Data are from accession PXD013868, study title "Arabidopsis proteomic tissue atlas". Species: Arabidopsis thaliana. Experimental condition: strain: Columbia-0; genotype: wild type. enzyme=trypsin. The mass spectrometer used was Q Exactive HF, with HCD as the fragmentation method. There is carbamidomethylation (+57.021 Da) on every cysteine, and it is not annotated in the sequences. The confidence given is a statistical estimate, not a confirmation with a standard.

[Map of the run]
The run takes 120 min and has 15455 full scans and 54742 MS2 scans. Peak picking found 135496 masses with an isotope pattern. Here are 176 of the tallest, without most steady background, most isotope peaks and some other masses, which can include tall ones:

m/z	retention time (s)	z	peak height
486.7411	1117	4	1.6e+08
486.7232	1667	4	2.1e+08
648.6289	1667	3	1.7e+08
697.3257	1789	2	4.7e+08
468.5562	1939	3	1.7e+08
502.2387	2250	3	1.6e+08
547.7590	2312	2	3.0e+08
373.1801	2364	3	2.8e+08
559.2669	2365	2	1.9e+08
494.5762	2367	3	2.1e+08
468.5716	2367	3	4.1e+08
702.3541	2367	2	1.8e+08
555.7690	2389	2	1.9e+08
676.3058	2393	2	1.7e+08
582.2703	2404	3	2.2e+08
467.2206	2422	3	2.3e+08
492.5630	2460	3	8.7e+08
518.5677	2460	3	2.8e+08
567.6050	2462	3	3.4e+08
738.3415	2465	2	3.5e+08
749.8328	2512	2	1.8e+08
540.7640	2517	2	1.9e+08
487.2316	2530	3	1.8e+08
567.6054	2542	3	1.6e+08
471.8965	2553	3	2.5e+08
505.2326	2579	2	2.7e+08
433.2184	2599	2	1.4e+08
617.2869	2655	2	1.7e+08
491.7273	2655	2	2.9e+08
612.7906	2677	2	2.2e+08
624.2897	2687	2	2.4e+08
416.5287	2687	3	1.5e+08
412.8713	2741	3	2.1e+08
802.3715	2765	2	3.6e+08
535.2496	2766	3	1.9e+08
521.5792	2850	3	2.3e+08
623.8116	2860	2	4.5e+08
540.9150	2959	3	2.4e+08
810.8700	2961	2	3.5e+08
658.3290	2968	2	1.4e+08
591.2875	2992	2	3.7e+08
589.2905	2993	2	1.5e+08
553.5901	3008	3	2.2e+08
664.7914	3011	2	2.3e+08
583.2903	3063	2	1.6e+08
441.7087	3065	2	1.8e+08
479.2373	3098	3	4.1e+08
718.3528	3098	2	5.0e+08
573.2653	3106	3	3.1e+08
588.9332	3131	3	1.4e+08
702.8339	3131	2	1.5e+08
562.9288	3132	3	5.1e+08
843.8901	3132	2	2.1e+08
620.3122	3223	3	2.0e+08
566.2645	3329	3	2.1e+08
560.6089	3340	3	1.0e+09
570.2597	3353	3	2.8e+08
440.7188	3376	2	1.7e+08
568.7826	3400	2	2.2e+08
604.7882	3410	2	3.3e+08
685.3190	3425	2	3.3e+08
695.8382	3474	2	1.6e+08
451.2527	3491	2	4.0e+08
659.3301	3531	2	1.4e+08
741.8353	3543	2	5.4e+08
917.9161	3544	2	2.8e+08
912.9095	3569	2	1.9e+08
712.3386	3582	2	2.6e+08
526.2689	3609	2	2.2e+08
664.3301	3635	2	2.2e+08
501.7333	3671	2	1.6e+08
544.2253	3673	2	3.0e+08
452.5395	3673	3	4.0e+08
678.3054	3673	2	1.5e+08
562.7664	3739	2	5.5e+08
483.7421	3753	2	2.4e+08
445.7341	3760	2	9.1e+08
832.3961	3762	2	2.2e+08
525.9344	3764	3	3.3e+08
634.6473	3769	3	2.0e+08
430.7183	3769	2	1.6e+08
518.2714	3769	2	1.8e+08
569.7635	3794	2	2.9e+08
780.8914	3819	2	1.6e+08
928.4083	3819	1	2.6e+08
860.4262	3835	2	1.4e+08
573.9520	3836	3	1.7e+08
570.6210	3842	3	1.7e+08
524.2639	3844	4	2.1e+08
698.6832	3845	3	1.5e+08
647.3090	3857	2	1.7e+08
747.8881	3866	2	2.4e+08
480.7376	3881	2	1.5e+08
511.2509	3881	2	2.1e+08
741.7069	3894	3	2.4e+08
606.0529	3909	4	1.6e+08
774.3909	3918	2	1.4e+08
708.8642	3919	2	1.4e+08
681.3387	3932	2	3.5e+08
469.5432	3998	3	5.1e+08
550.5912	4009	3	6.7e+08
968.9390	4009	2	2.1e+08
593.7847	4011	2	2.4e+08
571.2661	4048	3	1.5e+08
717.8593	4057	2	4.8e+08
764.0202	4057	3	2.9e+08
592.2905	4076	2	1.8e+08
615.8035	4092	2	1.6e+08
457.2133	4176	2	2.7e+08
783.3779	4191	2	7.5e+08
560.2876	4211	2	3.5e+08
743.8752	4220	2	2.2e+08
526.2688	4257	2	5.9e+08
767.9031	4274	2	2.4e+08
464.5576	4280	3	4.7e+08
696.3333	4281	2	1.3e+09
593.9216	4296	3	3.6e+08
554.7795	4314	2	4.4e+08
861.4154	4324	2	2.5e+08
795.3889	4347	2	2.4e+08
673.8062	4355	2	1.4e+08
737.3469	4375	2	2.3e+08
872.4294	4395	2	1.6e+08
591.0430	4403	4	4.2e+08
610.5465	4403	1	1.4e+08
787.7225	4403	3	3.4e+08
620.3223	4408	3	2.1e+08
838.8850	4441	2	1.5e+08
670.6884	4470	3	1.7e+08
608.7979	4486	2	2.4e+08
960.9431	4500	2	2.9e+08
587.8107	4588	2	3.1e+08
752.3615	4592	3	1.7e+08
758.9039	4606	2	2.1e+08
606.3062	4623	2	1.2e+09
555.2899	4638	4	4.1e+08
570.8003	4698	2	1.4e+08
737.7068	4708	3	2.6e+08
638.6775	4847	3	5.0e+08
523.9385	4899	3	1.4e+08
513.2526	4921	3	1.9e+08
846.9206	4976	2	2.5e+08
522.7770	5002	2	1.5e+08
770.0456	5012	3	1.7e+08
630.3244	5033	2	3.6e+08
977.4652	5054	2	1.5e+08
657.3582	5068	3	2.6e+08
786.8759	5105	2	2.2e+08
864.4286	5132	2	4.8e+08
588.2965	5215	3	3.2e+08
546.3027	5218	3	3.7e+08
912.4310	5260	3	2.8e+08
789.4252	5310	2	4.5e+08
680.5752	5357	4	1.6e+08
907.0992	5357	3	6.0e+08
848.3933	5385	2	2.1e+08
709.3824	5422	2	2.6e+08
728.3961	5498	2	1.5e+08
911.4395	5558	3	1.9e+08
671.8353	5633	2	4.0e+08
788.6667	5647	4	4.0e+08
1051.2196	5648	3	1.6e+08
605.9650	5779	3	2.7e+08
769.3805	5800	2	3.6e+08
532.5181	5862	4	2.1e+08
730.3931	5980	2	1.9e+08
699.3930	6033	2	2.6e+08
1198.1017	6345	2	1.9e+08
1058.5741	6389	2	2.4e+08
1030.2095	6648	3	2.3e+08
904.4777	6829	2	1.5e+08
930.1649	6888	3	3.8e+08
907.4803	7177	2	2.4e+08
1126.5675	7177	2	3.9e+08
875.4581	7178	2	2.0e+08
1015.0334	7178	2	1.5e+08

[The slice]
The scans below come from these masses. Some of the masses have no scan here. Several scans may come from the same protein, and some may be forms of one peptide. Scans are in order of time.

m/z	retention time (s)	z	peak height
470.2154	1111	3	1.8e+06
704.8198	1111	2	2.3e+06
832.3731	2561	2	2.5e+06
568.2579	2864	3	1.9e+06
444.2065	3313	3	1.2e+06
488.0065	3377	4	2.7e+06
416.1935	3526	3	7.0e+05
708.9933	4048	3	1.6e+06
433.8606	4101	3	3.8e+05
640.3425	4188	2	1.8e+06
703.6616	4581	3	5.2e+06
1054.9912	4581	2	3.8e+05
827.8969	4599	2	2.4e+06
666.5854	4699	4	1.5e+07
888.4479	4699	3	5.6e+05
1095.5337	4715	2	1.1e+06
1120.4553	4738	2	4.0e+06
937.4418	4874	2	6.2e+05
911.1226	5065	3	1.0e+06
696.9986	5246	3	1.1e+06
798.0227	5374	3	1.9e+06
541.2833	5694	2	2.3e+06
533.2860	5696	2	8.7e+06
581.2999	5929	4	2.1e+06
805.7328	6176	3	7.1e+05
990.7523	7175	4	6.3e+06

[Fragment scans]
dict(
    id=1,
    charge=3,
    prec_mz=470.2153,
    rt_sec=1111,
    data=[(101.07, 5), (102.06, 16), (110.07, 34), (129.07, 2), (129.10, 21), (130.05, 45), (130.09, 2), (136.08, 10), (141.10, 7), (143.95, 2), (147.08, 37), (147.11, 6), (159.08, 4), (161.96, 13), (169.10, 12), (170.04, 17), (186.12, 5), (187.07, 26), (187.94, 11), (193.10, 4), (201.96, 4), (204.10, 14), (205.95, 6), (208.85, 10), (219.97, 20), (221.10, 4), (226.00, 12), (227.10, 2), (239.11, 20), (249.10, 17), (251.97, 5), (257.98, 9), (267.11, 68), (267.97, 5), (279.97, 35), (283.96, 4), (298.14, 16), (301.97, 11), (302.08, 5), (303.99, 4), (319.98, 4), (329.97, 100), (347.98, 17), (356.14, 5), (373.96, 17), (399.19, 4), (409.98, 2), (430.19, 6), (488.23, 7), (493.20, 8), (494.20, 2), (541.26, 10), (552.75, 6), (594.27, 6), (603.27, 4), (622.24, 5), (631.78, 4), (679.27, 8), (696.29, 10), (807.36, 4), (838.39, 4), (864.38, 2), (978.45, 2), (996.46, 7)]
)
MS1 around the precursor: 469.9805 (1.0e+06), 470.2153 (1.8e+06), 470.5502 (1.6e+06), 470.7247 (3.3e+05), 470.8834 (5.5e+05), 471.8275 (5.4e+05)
Peaks accounted for:
ion	m/z
y1	147.08
y2	204.10
b2	267.11
b4	493.20
b5	622.24
b6	679.27
b7	807.36
b9^2	488.23
b10^2	552.75
b11^2	603.27
b12^2	631.78
y1-H2O	129.07
y1-NH3	130.05
y2-NH3	187.07
b2-H2O	249.10
b11-H2O^2	594.27
a2	239.11
int(PAE)	298.14
int(EPE)	356.14
int(PAET)	399.19
int(PEEGK)	541.26
Imm-Q	101.07
Imm-E	102.06
Imm-H	110.07
Peptide matches:
1. HEPEEGKPAETGQ (99%)

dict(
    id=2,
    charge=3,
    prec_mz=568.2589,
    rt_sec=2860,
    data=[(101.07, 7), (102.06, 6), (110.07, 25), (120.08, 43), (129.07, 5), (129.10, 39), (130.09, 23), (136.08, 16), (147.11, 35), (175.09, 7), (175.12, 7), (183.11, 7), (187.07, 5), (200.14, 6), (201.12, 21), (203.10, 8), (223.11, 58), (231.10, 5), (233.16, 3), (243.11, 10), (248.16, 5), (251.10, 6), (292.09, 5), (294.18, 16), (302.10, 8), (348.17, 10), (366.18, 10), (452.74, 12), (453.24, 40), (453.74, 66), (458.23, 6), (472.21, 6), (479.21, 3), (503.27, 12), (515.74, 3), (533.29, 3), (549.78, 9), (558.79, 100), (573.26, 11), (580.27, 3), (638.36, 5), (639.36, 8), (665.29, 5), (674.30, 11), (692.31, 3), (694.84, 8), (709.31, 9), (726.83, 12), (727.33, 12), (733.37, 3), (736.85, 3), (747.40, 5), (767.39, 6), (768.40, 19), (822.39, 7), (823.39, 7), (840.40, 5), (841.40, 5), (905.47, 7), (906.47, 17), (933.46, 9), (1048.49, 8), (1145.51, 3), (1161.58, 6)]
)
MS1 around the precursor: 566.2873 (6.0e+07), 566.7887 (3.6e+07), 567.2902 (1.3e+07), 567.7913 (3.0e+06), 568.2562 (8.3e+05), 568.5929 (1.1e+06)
Peaks accounted for:
ion	m/z
y1	175.12
y6	747.40
y8	933.46
y9	1048.49
y10	1161.58
y13^2	726.83
b2	251.10
y3-NH3^2	200.14
y8-H2O^2	458.23
y9-H2O^2	515.74
y13-CH4SO^2	694.84
a2	223.11
Imm-E	102.06
Imm-Y	136.08
y13^2+i	727.33
Peptide matches:
1. SYGSM[Oxidation]LDGESDELKR (90%)

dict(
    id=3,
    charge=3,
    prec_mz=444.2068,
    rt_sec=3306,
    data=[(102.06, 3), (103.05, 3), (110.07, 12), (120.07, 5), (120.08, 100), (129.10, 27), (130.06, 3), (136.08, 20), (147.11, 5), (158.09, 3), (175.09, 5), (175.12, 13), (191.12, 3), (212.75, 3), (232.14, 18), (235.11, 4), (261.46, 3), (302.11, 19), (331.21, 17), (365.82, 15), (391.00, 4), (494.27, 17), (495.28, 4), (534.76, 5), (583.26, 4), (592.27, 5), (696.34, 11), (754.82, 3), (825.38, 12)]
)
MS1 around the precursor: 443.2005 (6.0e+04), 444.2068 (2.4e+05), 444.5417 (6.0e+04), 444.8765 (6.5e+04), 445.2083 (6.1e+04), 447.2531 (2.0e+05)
Peaks accounted for:
ion	m/z
y1	175.12
y2	232.14
y3	331.21
y4	494.27
y5	696.34
y6	825.38
y8^2	534.76
y9^2	592.27
y1-NH3	158.09
y9-H2O^2	583.26
a2	235.11
Imm-E	102.06
Imm-F	120.08
Imm-Y	136.08
Peptide matches:
1. FDDKEW[Oxidation]YVGR (90%)

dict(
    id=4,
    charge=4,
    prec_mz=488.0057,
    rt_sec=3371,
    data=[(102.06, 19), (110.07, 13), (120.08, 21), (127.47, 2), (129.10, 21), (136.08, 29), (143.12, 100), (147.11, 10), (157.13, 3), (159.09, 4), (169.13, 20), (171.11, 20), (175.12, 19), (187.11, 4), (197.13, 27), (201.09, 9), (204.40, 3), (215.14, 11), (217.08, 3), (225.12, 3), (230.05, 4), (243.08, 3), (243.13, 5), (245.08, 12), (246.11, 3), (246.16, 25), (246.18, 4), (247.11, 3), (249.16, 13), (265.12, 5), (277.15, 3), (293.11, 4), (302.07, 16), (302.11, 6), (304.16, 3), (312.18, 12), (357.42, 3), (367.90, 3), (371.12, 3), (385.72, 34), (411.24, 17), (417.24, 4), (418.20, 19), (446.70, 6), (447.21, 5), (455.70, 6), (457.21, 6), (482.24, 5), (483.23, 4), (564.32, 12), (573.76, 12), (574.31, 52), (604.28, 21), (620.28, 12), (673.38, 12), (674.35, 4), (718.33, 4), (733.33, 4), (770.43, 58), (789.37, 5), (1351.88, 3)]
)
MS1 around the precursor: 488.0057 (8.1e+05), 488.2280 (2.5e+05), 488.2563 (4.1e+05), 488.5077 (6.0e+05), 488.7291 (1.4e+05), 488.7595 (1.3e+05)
Peaks accounted for:
ion	m/z
y1	175.12
y2	312.18
y3	411.24
y4	574.31
y5	673.38
y6	770.43
y6^2	385.72
b2	171.11
a2	143.12
int(VP-CO)	169.13
int(VP)	197.13
int(LE-CO)	215.14
int(LE-H2O)	225.12
int(LE)	243.13
int(YI-CO)	249.16
int(EY-CO)	265.12
int(YI)	277.15
int(EY)	293.11
Imm-E	102.06
Imm-H	110.07
Imm-Y	136.08
Peptide matches:
1. GLEYIHEHTVPVYVHR (90%)

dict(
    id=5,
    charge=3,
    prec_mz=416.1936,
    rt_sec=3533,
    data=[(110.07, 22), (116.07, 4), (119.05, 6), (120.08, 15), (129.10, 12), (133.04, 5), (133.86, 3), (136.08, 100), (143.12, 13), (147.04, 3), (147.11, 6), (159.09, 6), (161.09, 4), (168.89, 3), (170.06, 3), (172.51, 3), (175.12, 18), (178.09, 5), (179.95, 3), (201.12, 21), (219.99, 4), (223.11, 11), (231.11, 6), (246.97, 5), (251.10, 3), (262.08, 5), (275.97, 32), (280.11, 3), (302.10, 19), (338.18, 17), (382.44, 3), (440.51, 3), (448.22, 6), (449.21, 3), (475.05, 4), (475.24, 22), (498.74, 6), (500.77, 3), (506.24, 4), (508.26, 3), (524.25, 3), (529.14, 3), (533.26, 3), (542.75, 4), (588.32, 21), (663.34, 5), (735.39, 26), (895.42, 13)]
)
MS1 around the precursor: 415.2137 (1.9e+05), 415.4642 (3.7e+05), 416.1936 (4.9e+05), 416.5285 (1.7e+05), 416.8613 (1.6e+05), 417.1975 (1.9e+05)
Peaks accounted for:
ion	m/z
y1	175.12
y2	338.18
y3	475.24
y4	588.32
y5	735.39
y6	895.42
y6^2	448.22
y7^2	498.74
b2	251.10
a2	223.11
int(TC)	262.08
Imm-H	110.07
Imm-F	120.08
Imm-C(cam)	133.04
Imm-Y	136.08
Peptide matches:
1. YSTCFLHYR (99%)

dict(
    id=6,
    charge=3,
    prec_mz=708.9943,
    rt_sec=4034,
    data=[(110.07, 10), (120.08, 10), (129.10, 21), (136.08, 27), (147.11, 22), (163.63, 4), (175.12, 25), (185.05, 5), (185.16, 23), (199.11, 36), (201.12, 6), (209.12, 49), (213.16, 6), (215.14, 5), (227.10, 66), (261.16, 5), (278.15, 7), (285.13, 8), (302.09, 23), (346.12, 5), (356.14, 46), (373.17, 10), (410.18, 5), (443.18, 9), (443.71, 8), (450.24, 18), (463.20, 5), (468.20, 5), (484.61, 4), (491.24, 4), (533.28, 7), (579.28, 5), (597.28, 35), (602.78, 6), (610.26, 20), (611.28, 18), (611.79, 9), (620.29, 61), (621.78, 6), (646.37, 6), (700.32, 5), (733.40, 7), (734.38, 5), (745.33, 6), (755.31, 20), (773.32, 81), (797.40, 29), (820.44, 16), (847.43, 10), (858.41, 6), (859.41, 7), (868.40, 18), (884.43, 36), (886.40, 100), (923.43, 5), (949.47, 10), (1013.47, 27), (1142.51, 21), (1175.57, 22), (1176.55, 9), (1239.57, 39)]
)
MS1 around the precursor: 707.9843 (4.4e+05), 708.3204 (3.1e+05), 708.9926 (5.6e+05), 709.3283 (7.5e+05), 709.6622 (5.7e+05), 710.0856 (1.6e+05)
Peaks accounted for:
ion	m/z
y1	175.12
y3	450.24
y4	597.28
y6	797.40
y7	884.43
y8	1013.47
y9	1142.51
y10	1239.57
y10^2	620.29
b5	410.18
b7	610.26
b8	773.32
b9	886.40
b9^2	443.71
y4-CH4SO	533.28
y6-CH4SO	733.40
y8-CH4SO	949.47
y10-CH4SO	1175.57
y10-H2O^2	611.28
b6-H2O	463.20
b8-H2O	755.31
b9-H2O	868.40
a8	745.33
a9	858.41
int(PE-CO)	199.11
int(SI)	201.12
int(PE)	227.10
int(EES)	346.12
int(PEE)	356.14
int(PEES)	443.18
Imm-H	110.07
Imm-F	120.08
Imm-Y	136.08
Peptide matches:
1. GGGHTAEYLPEESSIM[Oxidation]FQR (99%)

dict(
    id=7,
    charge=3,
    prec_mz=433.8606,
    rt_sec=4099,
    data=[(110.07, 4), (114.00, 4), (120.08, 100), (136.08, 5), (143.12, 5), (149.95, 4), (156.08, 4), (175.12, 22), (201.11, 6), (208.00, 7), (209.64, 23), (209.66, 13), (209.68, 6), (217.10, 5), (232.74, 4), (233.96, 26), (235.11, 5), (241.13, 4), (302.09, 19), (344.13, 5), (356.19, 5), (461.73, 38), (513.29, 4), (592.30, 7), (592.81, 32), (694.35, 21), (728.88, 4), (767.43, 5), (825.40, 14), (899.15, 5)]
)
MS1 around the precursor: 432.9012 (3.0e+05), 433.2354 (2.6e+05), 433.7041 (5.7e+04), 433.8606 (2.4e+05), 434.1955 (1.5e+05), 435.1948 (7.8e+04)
Peaks accounted for:
ion	m/z
y1	175.12
y5	694.35
y6	825.40
y7^2	461.73
a2	235.11
int(DPM)	344.13
Imm-F	120.08
Peptide matches:
1. FDDPMDEFKR (90%)

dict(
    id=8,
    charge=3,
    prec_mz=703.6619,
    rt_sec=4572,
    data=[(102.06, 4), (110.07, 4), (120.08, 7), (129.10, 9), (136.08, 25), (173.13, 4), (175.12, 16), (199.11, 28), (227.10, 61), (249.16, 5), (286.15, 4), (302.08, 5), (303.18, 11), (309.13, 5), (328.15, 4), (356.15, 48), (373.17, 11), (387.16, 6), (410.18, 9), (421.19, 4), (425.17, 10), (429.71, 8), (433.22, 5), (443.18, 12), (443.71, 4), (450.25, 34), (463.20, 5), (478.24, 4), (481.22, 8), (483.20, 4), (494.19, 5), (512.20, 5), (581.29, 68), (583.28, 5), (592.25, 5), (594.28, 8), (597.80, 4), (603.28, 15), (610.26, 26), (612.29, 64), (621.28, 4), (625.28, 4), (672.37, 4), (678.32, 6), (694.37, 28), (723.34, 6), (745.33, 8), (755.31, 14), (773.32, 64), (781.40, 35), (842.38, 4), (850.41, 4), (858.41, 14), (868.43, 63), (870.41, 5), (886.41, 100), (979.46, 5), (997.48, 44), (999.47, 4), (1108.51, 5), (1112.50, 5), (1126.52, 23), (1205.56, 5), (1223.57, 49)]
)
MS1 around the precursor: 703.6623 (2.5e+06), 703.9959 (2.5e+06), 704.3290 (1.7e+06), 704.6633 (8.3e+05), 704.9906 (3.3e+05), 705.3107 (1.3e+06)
Relative to scan 6, the neutral mass is about 16.00 Da lighter. Recurring here: that scan's b5, b7, b8, b9, b9^2, y1 and y3. Moved by the same mass: scan 6's y4 to 581.29, y6 to 781.40, y8 to 997.48, y9 to 1126.52, y10 to 1223.57.
Peaks accounted for:
ion	m/z
y1	175.12
y2	303.18
y3	450.25
y4	581.29
y5	694.37
y6	781.40
y8	997.48
y9	1126.52
y10	1223.57
y10^2	612.29
y14^2	850.41
b4	309.13
b5	410.18
b6	481.22
b7	610.26
b8	773.32
b8^2	387.16
b9	886.41
b9^2	443.71
b11	1112.50
b12^2	621.28
y2-NH3	286.15
y3-NH3	433.22
y8-H2O	979.46
y9-H2O	1108.51
y10-H2O	1205.56
y10-H2O^2	603.28
b6-H2O	463.20
b7-H2O	592.25
b8-H2O	755.31
a8	745.33
a9	858.41
int(PE-CO)	199.11
int(PE)	227.10
int(PEE)	356.15
int(PEES)	443.18
Imm-E	102.06
Imm-H	110.07
Imm-F	120.08
Imm-Y	136.08
Peptide matches:
1. GGGHTAEYLPEESSIMFQR (99%)

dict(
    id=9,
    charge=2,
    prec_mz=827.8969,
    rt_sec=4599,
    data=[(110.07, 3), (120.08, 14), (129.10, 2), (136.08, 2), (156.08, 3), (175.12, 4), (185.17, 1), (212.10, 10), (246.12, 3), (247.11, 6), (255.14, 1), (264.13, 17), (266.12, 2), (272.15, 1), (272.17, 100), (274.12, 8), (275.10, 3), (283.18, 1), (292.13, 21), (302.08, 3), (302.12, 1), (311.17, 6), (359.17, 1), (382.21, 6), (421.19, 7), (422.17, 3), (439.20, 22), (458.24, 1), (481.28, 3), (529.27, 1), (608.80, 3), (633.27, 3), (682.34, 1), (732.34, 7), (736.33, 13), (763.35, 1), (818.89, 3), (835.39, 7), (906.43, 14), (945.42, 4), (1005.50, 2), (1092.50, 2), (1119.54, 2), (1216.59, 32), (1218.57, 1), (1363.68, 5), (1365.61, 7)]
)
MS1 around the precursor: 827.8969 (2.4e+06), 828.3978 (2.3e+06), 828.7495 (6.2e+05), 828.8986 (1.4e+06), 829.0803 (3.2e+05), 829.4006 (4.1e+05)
Peaks accounted for:
ion	m/z
y1	175.12
y2	272.17
y6	736.33
y7	835.39
y8	906.43
y9	1005.50
y10	1119.54
y11	1216.59
y11^2	608.80
y12^2	682.34
b2	292.13
b3	439.20
y2-NH3	255.14
b2-H2O	274.12
b2-NH3	275.10
b3-H2O	421.19
b3-NH3	422.17
b5-NH3	633.27
b6-NH3	732.34
b12-H2O	1365.61
a2	264.13
p-H2O^2	818.89
int(PN)	212.10
int(PNV)	311.17
int(FPN)	359.17
int(PNVA)	382.21
int(PNVAV)	481.28
Imm-F	120.08
Imm-Y	136.08
Peptide matches:
1. QYFPNVAVGYEDPR (99%)

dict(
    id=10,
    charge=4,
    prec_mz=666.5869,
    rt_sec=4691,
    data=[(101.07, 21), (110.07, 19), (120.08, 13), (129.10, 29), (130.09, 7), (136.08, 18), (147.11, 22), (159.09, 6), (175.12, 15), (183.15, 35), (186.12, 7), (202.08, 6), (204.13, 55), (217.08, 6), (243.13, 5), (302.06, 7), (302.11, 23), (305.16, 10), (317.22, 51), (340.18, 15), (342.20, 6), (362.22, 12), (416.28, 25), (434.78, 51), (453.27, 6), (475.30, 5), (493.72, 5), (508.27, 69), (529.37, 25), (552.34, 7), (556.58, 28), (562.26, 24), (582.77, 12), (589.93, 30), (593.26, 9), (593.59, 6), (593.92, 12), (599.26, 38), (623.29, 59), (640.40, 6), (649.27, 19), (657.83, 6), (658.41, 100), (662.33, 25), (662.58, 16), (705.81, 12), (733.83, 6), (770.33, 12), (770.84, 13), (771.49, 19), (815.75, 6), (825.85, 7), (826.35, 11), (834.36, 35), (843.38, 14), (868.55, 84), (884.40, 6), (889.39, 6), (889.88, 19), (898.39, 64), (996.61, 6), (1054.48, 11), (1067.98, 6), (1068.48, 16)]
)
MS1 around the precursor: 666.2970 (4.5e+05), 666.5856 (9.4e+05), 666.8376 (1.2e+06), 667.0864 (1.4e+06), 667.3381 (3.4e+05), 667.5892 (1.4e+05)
Peaks accounted for:
ion	m/z
y1	147.11
y2	204.13
y3	317.22
y4	416.28
y5	529.37
y6	658.41
y7	771.49
y8	868.55
y8^2	434.78
y9	996.61
b2	202.08
b8^2	493.72
b11^2	705.81
b12^2	770.33
b13^2	834.36
b13^3	556.58
b14^2	898.39
b14^3	599.26
b17^2	1067.98
y1-H2O	129.10
y1-NH3	130.09
y2-H2O	186.12
y6-H2O	640.40
b13-NH3^2	825.85
b14-H2O^2	889.39
b14-NH3^2	889.88
p-NH3^4	662.33
int(DT)	217.08
int(IE)	243.13
int(PIE)	340.18
int(ELV)	342.20
int(PIELV)	552.34
Imm-Q	101.07
Imm-H	110.07
Imm-F	120.08
Imm-W	159.09
p-NH3^4+i	662.58
b12^2+i	770.84
b13-NH3^2+i	826.35
Peptide matches:
1. NSQHKFEDTWHEQQPIELVLGK (99%)

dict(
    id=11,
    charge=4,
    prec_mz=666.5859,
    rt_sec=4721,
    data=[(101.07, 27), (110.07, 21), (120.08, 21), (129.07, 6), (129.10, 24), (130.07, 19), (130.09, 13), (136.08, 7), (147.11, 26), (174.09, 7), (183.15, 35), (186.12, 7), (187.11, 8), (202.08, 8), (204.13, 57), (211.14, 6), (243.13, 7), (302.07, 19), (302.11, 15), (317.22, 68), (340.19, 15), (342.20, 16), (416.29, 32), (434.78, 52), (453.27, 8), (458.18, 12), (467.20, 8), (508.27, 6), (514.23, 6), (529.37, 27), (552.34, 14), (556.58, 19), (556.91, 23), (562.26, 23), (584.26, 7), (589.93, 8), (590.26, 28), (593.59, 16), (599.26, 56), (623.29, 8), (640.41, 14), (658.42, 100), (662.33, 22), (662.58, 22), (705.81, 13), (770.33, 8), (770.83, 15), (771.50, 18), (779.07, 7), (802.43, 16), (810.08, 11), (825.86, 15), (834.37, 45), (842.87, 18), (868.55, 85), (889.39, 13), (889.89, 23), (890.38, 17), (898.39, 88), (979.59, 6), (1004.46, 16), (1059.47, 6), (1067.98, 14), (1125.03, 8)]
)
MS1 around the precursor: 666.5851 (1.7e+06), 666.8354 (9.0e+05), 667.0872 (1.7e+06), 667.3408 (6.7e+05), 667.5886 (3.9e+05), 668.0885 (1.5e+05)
The same precursor as scan 10. Recurring here: scan 10's y2, y3, y4, y5, y6, y7, y8 and y8^2.
Peaks accounted for:
ion	m/z
y1	147.11
y2	204.13
y3	317.22
y4	416.29
y5	529.37
y6	658.42
y7	771.50
y8	868.55
y8^2	434.78
b2	202.08
b4	467.20
b11^2	705.81
b12^2	770.33
b13^2	834.37
b13^3	556.58
b14^2	898.39
b14^3	599.26
b17^2	1067.98
y1-H2O	129.10
y1-NH3	130.09
y2-H2O	186.12
y2-NH3	187.11
y6-H2O	640.41
y9-NH3	979.59
b13-NH3^2	825.86
b14-H2O^2	889.39
b17-NH3^2	1059.47
a2	174.09
p-NH3^4	662.33
int(PI-CO)	183.15
int(PI)	211.14
int(IE)	243.13
int(PIE)	340.19
int(ELV)	342.20
int(PIEL)	453.27
int(PIELV)	552.34
Imm-Q	101.07
Imm-H	110.07
Imm-F	120.08
b13^3+i	556.91
p-NH3^4+i	662.58
b14-H2O^2+i	889.89
Peptide matches:
1. NSQHKFEDTWHEQQPIELVLGK (99%)

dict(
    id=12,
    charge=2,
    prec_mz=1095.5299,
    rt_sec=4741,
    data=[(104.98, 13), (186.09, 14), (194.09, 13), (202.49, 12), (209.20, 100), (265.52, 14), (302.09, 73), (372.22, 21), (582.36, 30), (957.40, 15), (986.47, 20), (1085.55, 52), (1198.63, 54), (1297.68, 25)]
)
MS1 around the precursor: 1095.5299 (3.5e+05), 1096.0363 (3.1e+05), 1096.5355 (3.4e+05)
Peaks accounted for:
ion	m/z
y4	372.22
y6	582.36
y10	986.47
y11	1085.55
y12	1198.63
y13	1297.68
b2	186.09
Peptide matches:
1. NAAEGTYDAVIVDSSDPIGPAK (90%)

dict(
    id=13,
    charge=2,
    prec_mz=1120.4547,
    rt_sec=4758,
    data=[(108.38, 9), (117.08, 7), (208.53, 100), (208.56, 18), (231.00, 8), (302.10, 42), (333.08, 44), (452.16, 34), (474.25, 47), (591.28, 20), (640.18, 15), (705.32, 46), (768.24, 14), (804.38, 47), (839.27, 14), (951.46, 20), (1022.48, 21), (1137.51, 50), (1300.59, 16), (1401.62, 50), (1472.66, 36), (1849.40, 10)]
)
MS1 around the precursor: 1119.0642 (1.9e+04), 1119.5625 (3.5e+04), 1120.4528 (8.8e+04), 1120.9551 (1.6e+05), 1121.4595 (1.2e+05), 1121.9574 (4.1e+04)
Peaks accounted for:
ion	m/z
y5	591.28
y6	705.32
y7	804.38
y8	951.46
y9	1022.48
y10	1137.51
y11	1300.59
y12	1401.62
y13	1472.66
b3	333.08
b5	640.18
b6	768.24
b7	839.27
Peptide matches:
1. CGDFCQATYDAFVNDQNSK (99%)

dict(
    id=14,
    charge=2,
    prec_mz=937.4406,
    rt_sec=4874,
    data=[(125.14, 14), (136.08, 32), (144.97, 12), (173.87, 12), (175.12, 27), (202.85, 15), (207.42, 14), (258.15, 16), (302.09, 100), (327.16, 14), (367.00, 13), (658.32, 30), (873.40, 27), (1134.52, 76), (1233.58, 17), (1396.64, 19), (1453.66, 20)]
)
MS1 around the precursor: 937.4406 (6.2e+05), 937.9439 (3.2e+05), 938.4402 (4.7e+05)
Peaks accounted for:
ion	m/z
y1	175.12
y6	658.32
y8	873.40
y10	1134.52
y11	1233.58
y12	1396.64
y13	1453.66
b3	258.15
Imm-Y	136.08
Peptide matches:
1. SLGYGYVNFTNPQ[Deamidated]DAAR (90%)

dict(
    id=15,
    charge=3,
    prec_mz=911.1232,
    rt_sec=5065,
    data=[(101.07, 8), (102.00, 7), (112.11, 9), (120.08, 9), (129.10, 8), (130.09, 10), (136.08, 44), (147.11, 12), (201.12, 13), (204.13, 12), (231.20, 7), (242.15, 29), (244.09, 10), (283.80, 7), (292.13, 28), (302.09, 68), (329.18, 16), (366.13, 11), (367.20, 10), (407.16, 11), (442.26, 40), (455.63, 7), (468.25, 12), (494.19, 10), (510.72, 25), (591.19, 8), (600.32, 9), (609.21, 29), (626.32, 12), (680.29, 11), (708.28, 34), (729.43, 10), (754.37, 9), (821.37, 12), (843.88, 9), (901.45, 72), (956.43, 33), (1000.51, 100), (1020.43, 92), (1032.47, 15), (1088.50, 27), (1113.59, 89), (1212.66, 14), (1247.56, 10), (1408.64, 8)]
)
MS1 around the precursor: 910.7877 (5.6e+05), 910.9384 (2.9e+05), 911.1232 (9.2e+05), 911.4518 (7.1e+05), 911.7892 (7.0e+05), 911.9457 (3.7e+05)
Peaks accounted for:
ion	m/z
y1	147.11
y9	1020.43
y9^2	510.72
y11	1247.56
y19^2	1088.50
b2	201.12
b4	442.26
y1-H2O	129.10
y1-NH3	130.09
y9-CH4SO	956.43
int(SLQ)	329.18
Imm-Q	101.07
Peptide matches:
1. LSLQLIDEDNKTINLPDNEAEAM[Oxidation]K selected as M+1 (90%)

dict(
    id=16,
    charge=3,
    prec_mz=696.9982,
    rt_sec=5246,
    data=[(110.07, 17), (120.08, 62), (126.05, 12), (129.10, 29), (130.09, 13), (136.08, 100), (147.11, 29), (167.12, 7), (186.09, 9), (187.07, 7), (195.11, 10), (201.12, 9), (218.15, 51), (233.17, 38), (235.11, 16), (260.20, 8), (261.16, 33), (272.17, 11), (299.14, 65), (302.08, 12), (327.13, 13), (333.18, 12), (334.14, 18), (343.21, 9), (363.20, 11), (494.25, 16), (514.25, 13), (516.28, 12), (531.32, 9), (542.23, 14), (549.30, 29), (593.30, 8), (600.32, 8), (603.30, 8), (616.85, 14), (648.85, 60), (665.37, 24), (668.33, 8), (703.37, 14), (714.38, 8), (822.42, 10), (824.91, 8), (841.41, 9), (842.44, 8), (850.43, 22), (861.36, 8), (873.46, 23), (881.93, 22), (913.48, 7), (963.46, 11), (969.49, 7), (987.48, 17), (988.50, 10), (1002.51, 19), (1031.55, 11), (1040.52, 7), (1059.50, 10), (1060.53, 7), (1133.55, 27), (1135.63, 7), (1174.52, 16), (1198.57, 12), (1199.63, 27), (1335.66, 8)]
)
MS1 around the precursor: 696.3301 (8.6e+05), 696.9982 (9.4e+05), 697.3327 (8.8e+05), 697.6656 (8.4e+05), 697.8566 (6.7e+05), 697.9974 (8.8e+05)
Peaks accounted for:
ion	m/z
y1	147.11
y2	218.15
y5	549.30
y7	822.42
y8	969.49
y9	1040.52
y12	1335.66
y12^2	668.33
y15^2	824.91
y16^2	881.93
y17^2	963.46
b2	327.13
y1-H2O	129.10
y1-NH3	130.09
y2-NH3	201.12
a2	299.14
int(NA)	186.09
int(SF)	235.11
Imm-H	110.07
Imm-F	120.08
Imm-Y	136.08
Peptide matches:
1. YYNAEIHSAAFCLPSFAK (99%)
Probably co-isolated: DAFAHFGDVVDAK (2+), giving b2 187.07, y3 333.18, b3 334.14, y5 531.32, b5 542.23, y7 703.37, y8 850.43, b11 1174.52

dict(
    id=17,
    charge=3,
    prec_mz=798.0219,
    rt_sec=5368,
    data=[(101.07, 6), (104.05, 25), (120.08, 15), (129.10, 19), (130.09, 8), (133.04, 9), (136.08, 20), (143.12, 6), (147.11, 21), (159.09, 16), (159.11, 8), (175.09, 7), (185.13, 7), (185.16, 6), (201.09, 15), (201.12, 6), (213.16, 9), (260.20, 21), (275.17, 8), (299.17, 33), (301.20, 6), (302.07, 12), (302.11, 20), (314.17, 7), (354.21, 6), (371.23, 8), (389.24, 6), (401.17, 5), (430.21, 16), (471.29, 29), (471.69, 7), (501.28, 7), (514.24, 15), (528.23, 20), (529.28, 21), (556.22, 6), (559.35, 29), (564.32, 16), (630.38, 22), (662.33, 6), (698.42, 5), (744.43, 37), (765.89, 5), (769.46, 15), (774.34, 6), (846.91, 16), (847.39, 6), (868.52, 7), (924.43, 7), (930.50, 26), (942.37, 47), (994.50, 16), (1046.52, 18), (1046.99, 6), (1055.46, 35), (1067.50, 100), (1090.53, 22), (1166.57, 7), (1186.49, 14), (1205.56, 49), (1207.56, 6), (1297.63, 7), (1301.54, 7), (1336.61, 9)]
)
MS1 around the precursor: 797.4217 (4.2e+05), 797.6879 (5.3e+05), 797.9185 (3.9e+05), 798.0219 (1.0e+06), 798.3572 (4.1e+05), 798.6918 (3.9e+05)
Peaks accounted for:
ion	m/z
y1	147.11
y2	260.20
y3	389.24
y5	559.35
y6	630.38
y7	744.43
y8	930.50
y9	1090.53
y10	1205.56
y11	1336.61
b5	556.22
b10	942.37
b10^2	471.69
b11	1055.46
b11^2	528.23
b12	1186.49
y1-H2O	129.10
y1-NH3	130.09
y3-H2O	371.23
a2	175.09
Imm-M	104.05
Imm-C(cam)	133.04
Imm-W	159.09
Peptide matches:
1. MATDHSGAGNLMDCWNAGLELK selected as M+1 (99%)

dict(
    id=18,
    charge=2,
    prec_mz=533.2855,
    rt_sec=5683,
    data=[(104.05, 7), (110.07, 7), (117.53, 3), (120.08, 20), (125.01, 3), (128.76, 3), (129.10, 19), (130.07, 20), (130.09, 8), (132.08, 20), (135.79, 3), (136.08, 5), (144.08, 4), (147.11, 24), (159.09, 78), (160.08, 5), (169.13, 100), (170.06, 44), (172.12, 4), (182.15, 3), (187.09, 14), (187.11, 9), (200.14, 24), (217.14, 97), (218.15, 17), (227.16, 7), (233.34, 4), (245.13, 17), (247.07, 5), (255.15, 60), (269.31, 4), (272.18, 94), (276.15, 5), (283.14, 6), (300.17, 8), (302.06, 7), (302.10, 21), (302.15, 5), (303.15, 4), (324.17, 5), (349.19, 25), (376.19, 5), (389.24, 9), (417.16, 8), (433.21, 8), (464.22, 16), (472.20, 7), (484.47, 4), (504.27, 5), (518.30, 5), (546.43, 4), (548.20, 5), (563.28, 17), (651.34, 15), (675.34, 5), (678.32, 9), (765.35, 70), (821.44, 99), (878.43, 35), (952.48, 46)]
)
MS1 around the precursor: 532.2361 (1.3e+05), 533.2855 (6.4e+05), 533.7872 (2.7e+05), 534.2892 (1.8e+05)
Peaks accounted for:
ion	m/z
y1	147.11
y2	276.15
y3	389.24
y4	504.27
y5	651.34
y7	821.44
y8	952.48
b2	245.13
b3	302.15
y1-H2O	129.10
y1-NH3	130.09
a2	217.14
int(LFD)	376.19
int(GLFD)	433.21
Imm-M	104.05
Imm-F	120.08
Peptide matches:
1. IMGLFDLEK (99%)

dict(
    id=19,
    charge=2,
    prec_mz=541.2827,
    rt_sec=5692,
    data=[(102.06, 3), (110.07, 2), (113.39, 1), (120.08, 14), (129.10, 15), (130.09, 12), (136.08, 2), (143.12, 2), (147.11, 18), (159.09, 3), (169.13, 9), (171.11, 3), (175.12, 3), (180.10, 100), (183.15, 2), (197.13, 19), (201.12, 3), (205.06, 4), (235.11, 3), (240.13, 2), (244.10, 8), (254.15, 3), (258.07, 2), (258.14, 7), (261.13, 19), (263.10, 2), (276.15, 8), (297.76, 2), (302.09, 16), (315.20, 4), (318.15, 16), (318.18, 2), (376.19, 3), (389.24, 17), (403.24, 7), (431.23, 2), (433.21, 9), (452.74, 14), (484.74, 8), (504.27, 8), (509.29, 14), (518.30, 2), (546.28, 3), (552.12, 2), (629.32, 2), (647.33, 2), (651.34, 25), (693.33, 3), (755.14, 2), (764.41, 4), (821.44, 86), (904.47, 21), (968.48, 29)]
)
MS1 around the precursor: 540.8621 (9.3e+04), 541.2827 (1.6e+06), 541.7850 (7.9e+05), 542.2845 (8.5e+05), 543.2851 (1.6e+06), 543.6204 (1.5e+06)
Compared with scan 18, the neutral mass is about 15.99 Da heavier. Recurring here: scan 18's y1, y2, y3, y4, y5 and y7. Moved by the same mass: scan 18's b2 to 261.13, b3 to 318.15, y8 to 968.48.
Peaks accounted for:
ion	m/z
y1	147.11
y2	276.15
y3	389.24
y4	504.27
y5	651.34
y6	764.41
y7	821.44
y8	968.48
y8^2	484.74
b2	261.13
b3	318.15
b4	431.23
b6	693.33
y1-H2O	129.10
y1-NH3	130.09
y2-H2O	258.14
y8-CH4SO	904.47
y8-CH4SO^2	452.74
b2-CH4SO	197.13
b3-CH4SO	254.15
a4	403.24
p-CH4SO^2	509.29
int(GL-CO)	143.12
int(GL)	171.11
int(M[Oxidation]G)	205.06
int(FD-CO)	235.11
int(FD)	263.10
int(GLF)	318.18
int(LFD)	376.19
int(GLFD)	433.21
Imm-E	102.06
Imm-F	120.08
Peptide matches:
1. IM[Oxidation]GLFDLEK (99%)

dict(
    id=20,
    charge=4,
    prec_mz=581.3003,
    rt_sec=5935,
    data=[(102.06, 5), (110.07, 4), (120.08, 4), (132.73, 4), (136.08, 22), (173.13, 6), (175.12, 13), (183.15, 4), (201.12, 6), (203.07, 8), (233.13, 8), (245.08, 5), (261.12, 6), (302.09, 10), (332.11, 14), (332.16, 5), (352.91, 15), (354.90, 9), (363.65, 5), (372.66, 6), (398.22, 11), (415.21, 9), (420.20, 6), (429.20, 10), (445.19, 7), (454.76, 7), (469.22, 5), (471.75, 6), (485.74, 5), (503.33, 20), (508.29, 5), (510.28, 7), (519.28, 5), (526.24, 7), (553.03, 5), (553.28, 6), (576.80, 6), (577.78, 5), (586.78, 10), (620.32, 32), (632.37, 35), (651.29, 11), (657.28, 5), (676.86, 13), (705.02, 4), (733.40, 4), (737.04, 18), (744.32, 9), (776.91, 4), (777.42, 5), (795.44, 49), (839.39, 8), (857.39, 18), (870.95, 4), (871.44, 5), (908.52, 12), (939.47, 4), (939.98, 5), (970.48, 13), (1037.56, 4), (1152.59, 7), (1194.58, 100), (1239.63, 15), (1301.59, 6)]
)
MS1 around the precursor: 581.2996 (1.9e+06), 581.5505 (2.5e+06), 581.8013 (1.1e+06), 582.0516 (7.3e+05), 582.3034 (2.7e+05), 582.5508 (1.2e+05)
Peaks accounted for:
ion	m/z
y1	175.12
y4	503.33
y5	632.37
y6	795.44
y6^2	398.22
y7	908.52
y7^2	454.76
y8	1037.56
y8^2	519.28
y9	1152.59
y9^2	576.80
y10	1239.63
y10^2	620.32
y11^2	676.86
y12^2	733.40
y13^2	776.91
y15^2	870.95
y16^2	939.47
y19^3	737.04
y19^4	553.03
b8	857.39
b8^2	429.20
b9	970.48
b9^2	485.74
y6-H2O	777.42
y8-H2O^2	510.28
b8-H2O	839.39
b8-H2O^2	420.20
a2	183.15
int(SL-CO)	173.13
int(SL)	201.12
int(SD)	203.07
int(PY-CO)	233.13
int(DE)	245.08
int(PY)	261.12
int(SDE)	332.11
int(PYA)	332.16
int(ISDE)	445.19
int(PYAH)	469.22
int(PYAHG)	526.24
int(PYAHGM)	657.28
Imm-E	102.06
Imm-H	110.07
Imm-Y	136.08
y19^4+i	553.28
y15^2+i	871.44
y16^2+i	939.98
Peptide matches:
1. IPYAHGMSLISDELYESLKR (50%)
2. IPFSHGMSLISDELYESLKR (50%)
Another sequence also explains some of the peaks.

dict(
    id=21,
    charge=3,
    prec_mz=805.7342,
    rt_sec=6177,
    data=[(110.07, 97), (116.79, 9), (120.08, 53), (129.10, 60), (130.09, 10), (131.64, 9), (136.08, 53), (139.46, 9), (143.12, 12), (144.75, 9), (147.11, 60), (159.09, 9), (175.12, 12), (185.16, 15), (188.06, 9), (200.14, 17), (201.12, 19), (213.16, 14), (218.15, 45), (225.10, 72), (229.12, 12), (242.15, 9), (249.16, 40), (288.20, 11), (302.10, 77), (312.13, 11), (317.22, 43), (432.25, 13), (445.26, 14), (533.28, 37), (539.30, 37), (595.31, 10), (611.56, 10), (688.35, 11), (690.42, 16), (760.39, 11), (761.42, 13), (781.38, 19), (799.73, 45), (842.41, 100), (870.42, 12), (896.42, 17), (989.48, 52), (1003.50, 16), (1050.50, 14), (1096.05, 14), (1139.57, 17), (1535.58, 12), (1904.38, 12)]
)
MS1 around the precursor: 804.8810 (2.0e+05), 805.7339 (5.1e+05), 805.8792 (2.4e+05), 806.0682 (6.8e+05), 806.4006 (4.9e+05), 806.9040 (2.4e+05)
Peaks accounted for:
ion	m/z
y1	147.11
y2	218.15
y3	317.22
y4	432.25
y7	761.42
y8^2	445.26
y13^2	760.39
y19^2	1096.05
y20^2	1139.57
b2	225.10
b3	312.13
b7	781.38
b8	896.42
y1-H2O	129.10
y1-NH3	130.09
y2-H2O	200.14
y2-NH3	201.12
p-H2O^3	799.73
int(VE)	229.12
int(QI)	242.15
Imm-H	110.07
Peptide matches:
1. HSSVEQIDICEIDKMVVDVAK (99%)

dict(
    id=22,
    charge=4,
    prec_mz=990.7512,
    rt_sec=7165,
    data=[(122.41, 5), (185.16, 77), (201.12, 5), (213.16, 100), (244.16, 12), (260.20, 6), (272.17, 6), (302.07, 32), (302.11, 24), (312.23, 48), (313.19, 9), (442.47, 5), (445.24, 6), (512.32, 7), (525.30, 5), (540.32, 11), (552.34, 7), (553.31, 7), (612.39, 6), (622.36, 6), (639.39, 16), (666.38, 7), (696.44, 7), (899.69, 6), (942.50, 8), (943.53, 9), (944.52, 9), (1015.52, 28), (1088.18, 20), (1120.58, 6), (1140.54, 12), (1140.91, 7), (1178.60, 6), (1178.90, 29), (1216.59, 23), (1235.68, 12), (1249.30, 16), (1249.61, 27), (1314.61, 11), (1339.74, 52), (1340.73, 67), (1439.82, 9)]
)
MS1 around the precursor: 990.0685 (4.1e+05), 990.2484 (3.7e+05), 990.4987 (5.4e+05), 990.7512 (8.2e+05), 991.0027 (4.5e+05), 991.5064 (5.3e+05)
Peaks accounted for:
ion	m/z
y2	244.16
y4	445.24
y9	1015.52
y27^3	1088.18
y32^3	1249.30
b2	213.16
b3	312.23
b7	696.44
y5-H2O	540.32
a2	185.16
int(SI)	201.12
Peptide matches:
1. VLVLDGVIQLTERDECAYQEM[Oxidation]ITHLPLCSISNPK selected as M+2 (55%)

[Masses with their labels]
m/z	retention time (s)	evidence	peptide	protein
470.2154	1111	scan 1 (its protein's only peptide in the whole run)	HEPEEGKPAETGQ	GRF7 (rests on one peptide)
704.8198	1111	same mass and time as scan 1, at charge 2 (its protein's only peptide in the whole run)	HEPEEGKPAETGQ	GRF7 (rests on one peptide)
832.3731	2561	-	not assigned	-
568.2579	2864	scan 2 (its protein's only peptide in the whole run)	SYGSM[Oxidation]LDGESDELKR	Cleft lip and palate associated transmembrane protein-like (Q9FNN8) (rests on one peptide)
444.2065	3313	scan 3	FDDKEW[Oxidation]YVGR	PAB2
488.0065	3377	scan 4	GLEYIHEHTVPVYVHR	peptidylprolyl isomerase (A0A7G2EN97)
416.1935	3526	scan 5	YSTCFLHYR	peptidylprolyl isomerase (A0A7G2EN97)
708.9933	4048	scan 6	GGGHTAEYLPEESSIM[Oxidation]FQR	SCPL9
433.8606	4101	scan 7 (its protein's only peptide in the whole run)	FDDPMDEFKR	RRP6L1 (rests on one peptide)
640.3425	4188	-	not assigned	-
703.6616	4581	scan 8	GGGHTAEYLPEESSIMFQR	SCPL9
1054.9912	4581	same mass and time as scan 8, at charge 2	GGGHTAEYLPEESSIMFQR	SCPL9
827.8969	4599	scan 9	QYFPNVAVGYEDPR	SPDSYN2
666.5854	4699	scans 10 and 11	NSQHKFEDTWHEQQPIELVLGK	peptidylprolyl isomerase (A0A7G2EN97)
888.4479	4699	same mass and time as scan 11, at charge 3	NSQHKFEDTWHEQQPIELVLGK	peptidylprolyl isomerase (A0A7G2EN97)
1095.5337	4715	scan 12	NAAEGTYDAVIVDSSDPIGPAK	SPDSYN2
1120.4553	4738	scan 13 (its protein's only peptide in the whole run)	CGDFCQATYDAFVNDQNSK	At2g42690 (rests on one peptide)
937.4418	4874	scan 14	SLGYGYVNFTNPQ[Deamidated]DAAR	PAB2
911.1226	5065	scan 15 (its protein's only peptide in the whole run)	LSLQLIDEDNKTINLPDNEAEAM[Oxidation]K selected as M+1	UBP5 (rests on one peptide)
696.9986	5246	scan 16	YYNAEIHSAAFCLPSFAK	SPDSYN2
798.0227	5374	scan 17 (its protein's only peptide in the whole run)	MATDHSGAGNLMDCWNAGLELK selected as M+1	EC1.5 (rests on one peptide)
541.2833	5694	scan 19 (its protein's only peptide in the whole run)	IM[Oxidation]GLFDLEK	At1g18720/F6A14_17 (Q9M9U3) (rests on one peptide)
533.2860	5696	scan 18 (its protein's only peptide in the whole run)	IMGLFDLEK	At1g18720/F6A14_17 (Q9M9U3) (rests on one peptide)
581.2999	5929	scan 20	IPYAHGMSLISDELYESLKR (uncertain)	SCPL9, if the peptide is right
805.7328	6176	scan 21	HSSVEQIDICEIDKMVVDVAK	SPDSYN2
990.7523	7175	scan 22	VLVLDGVIQLTERDECAYQEM[Oxidation]ITHLPLCSISNPK selected as M+2 (uncertain)	SPDSYN2, if the peptide is right

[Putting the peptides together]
- Scans 3 and 14: 2 peptides of Polyadenylate-binding protein 2 (PAB2, P42731). These scans cover residues 76-92 and 280-289 of its 629 residues.
- Scans 4, 5, 10 and 11: 3 peptides of peptidylprolyl isomerase (AT9943_LOCUS11685, A0A7G2EN97). These scans cover residues 67-75, 80-101 and 716-731 of its 905 residues.
- Scans 9, 12, 16 and 21: 4 peptides of Spermidine synthase 2 (SPDSYN2, O48661). These scans cover residues 145-179, 193-214 and 315-332 of its 340 residues. Scan 22 may belong here too.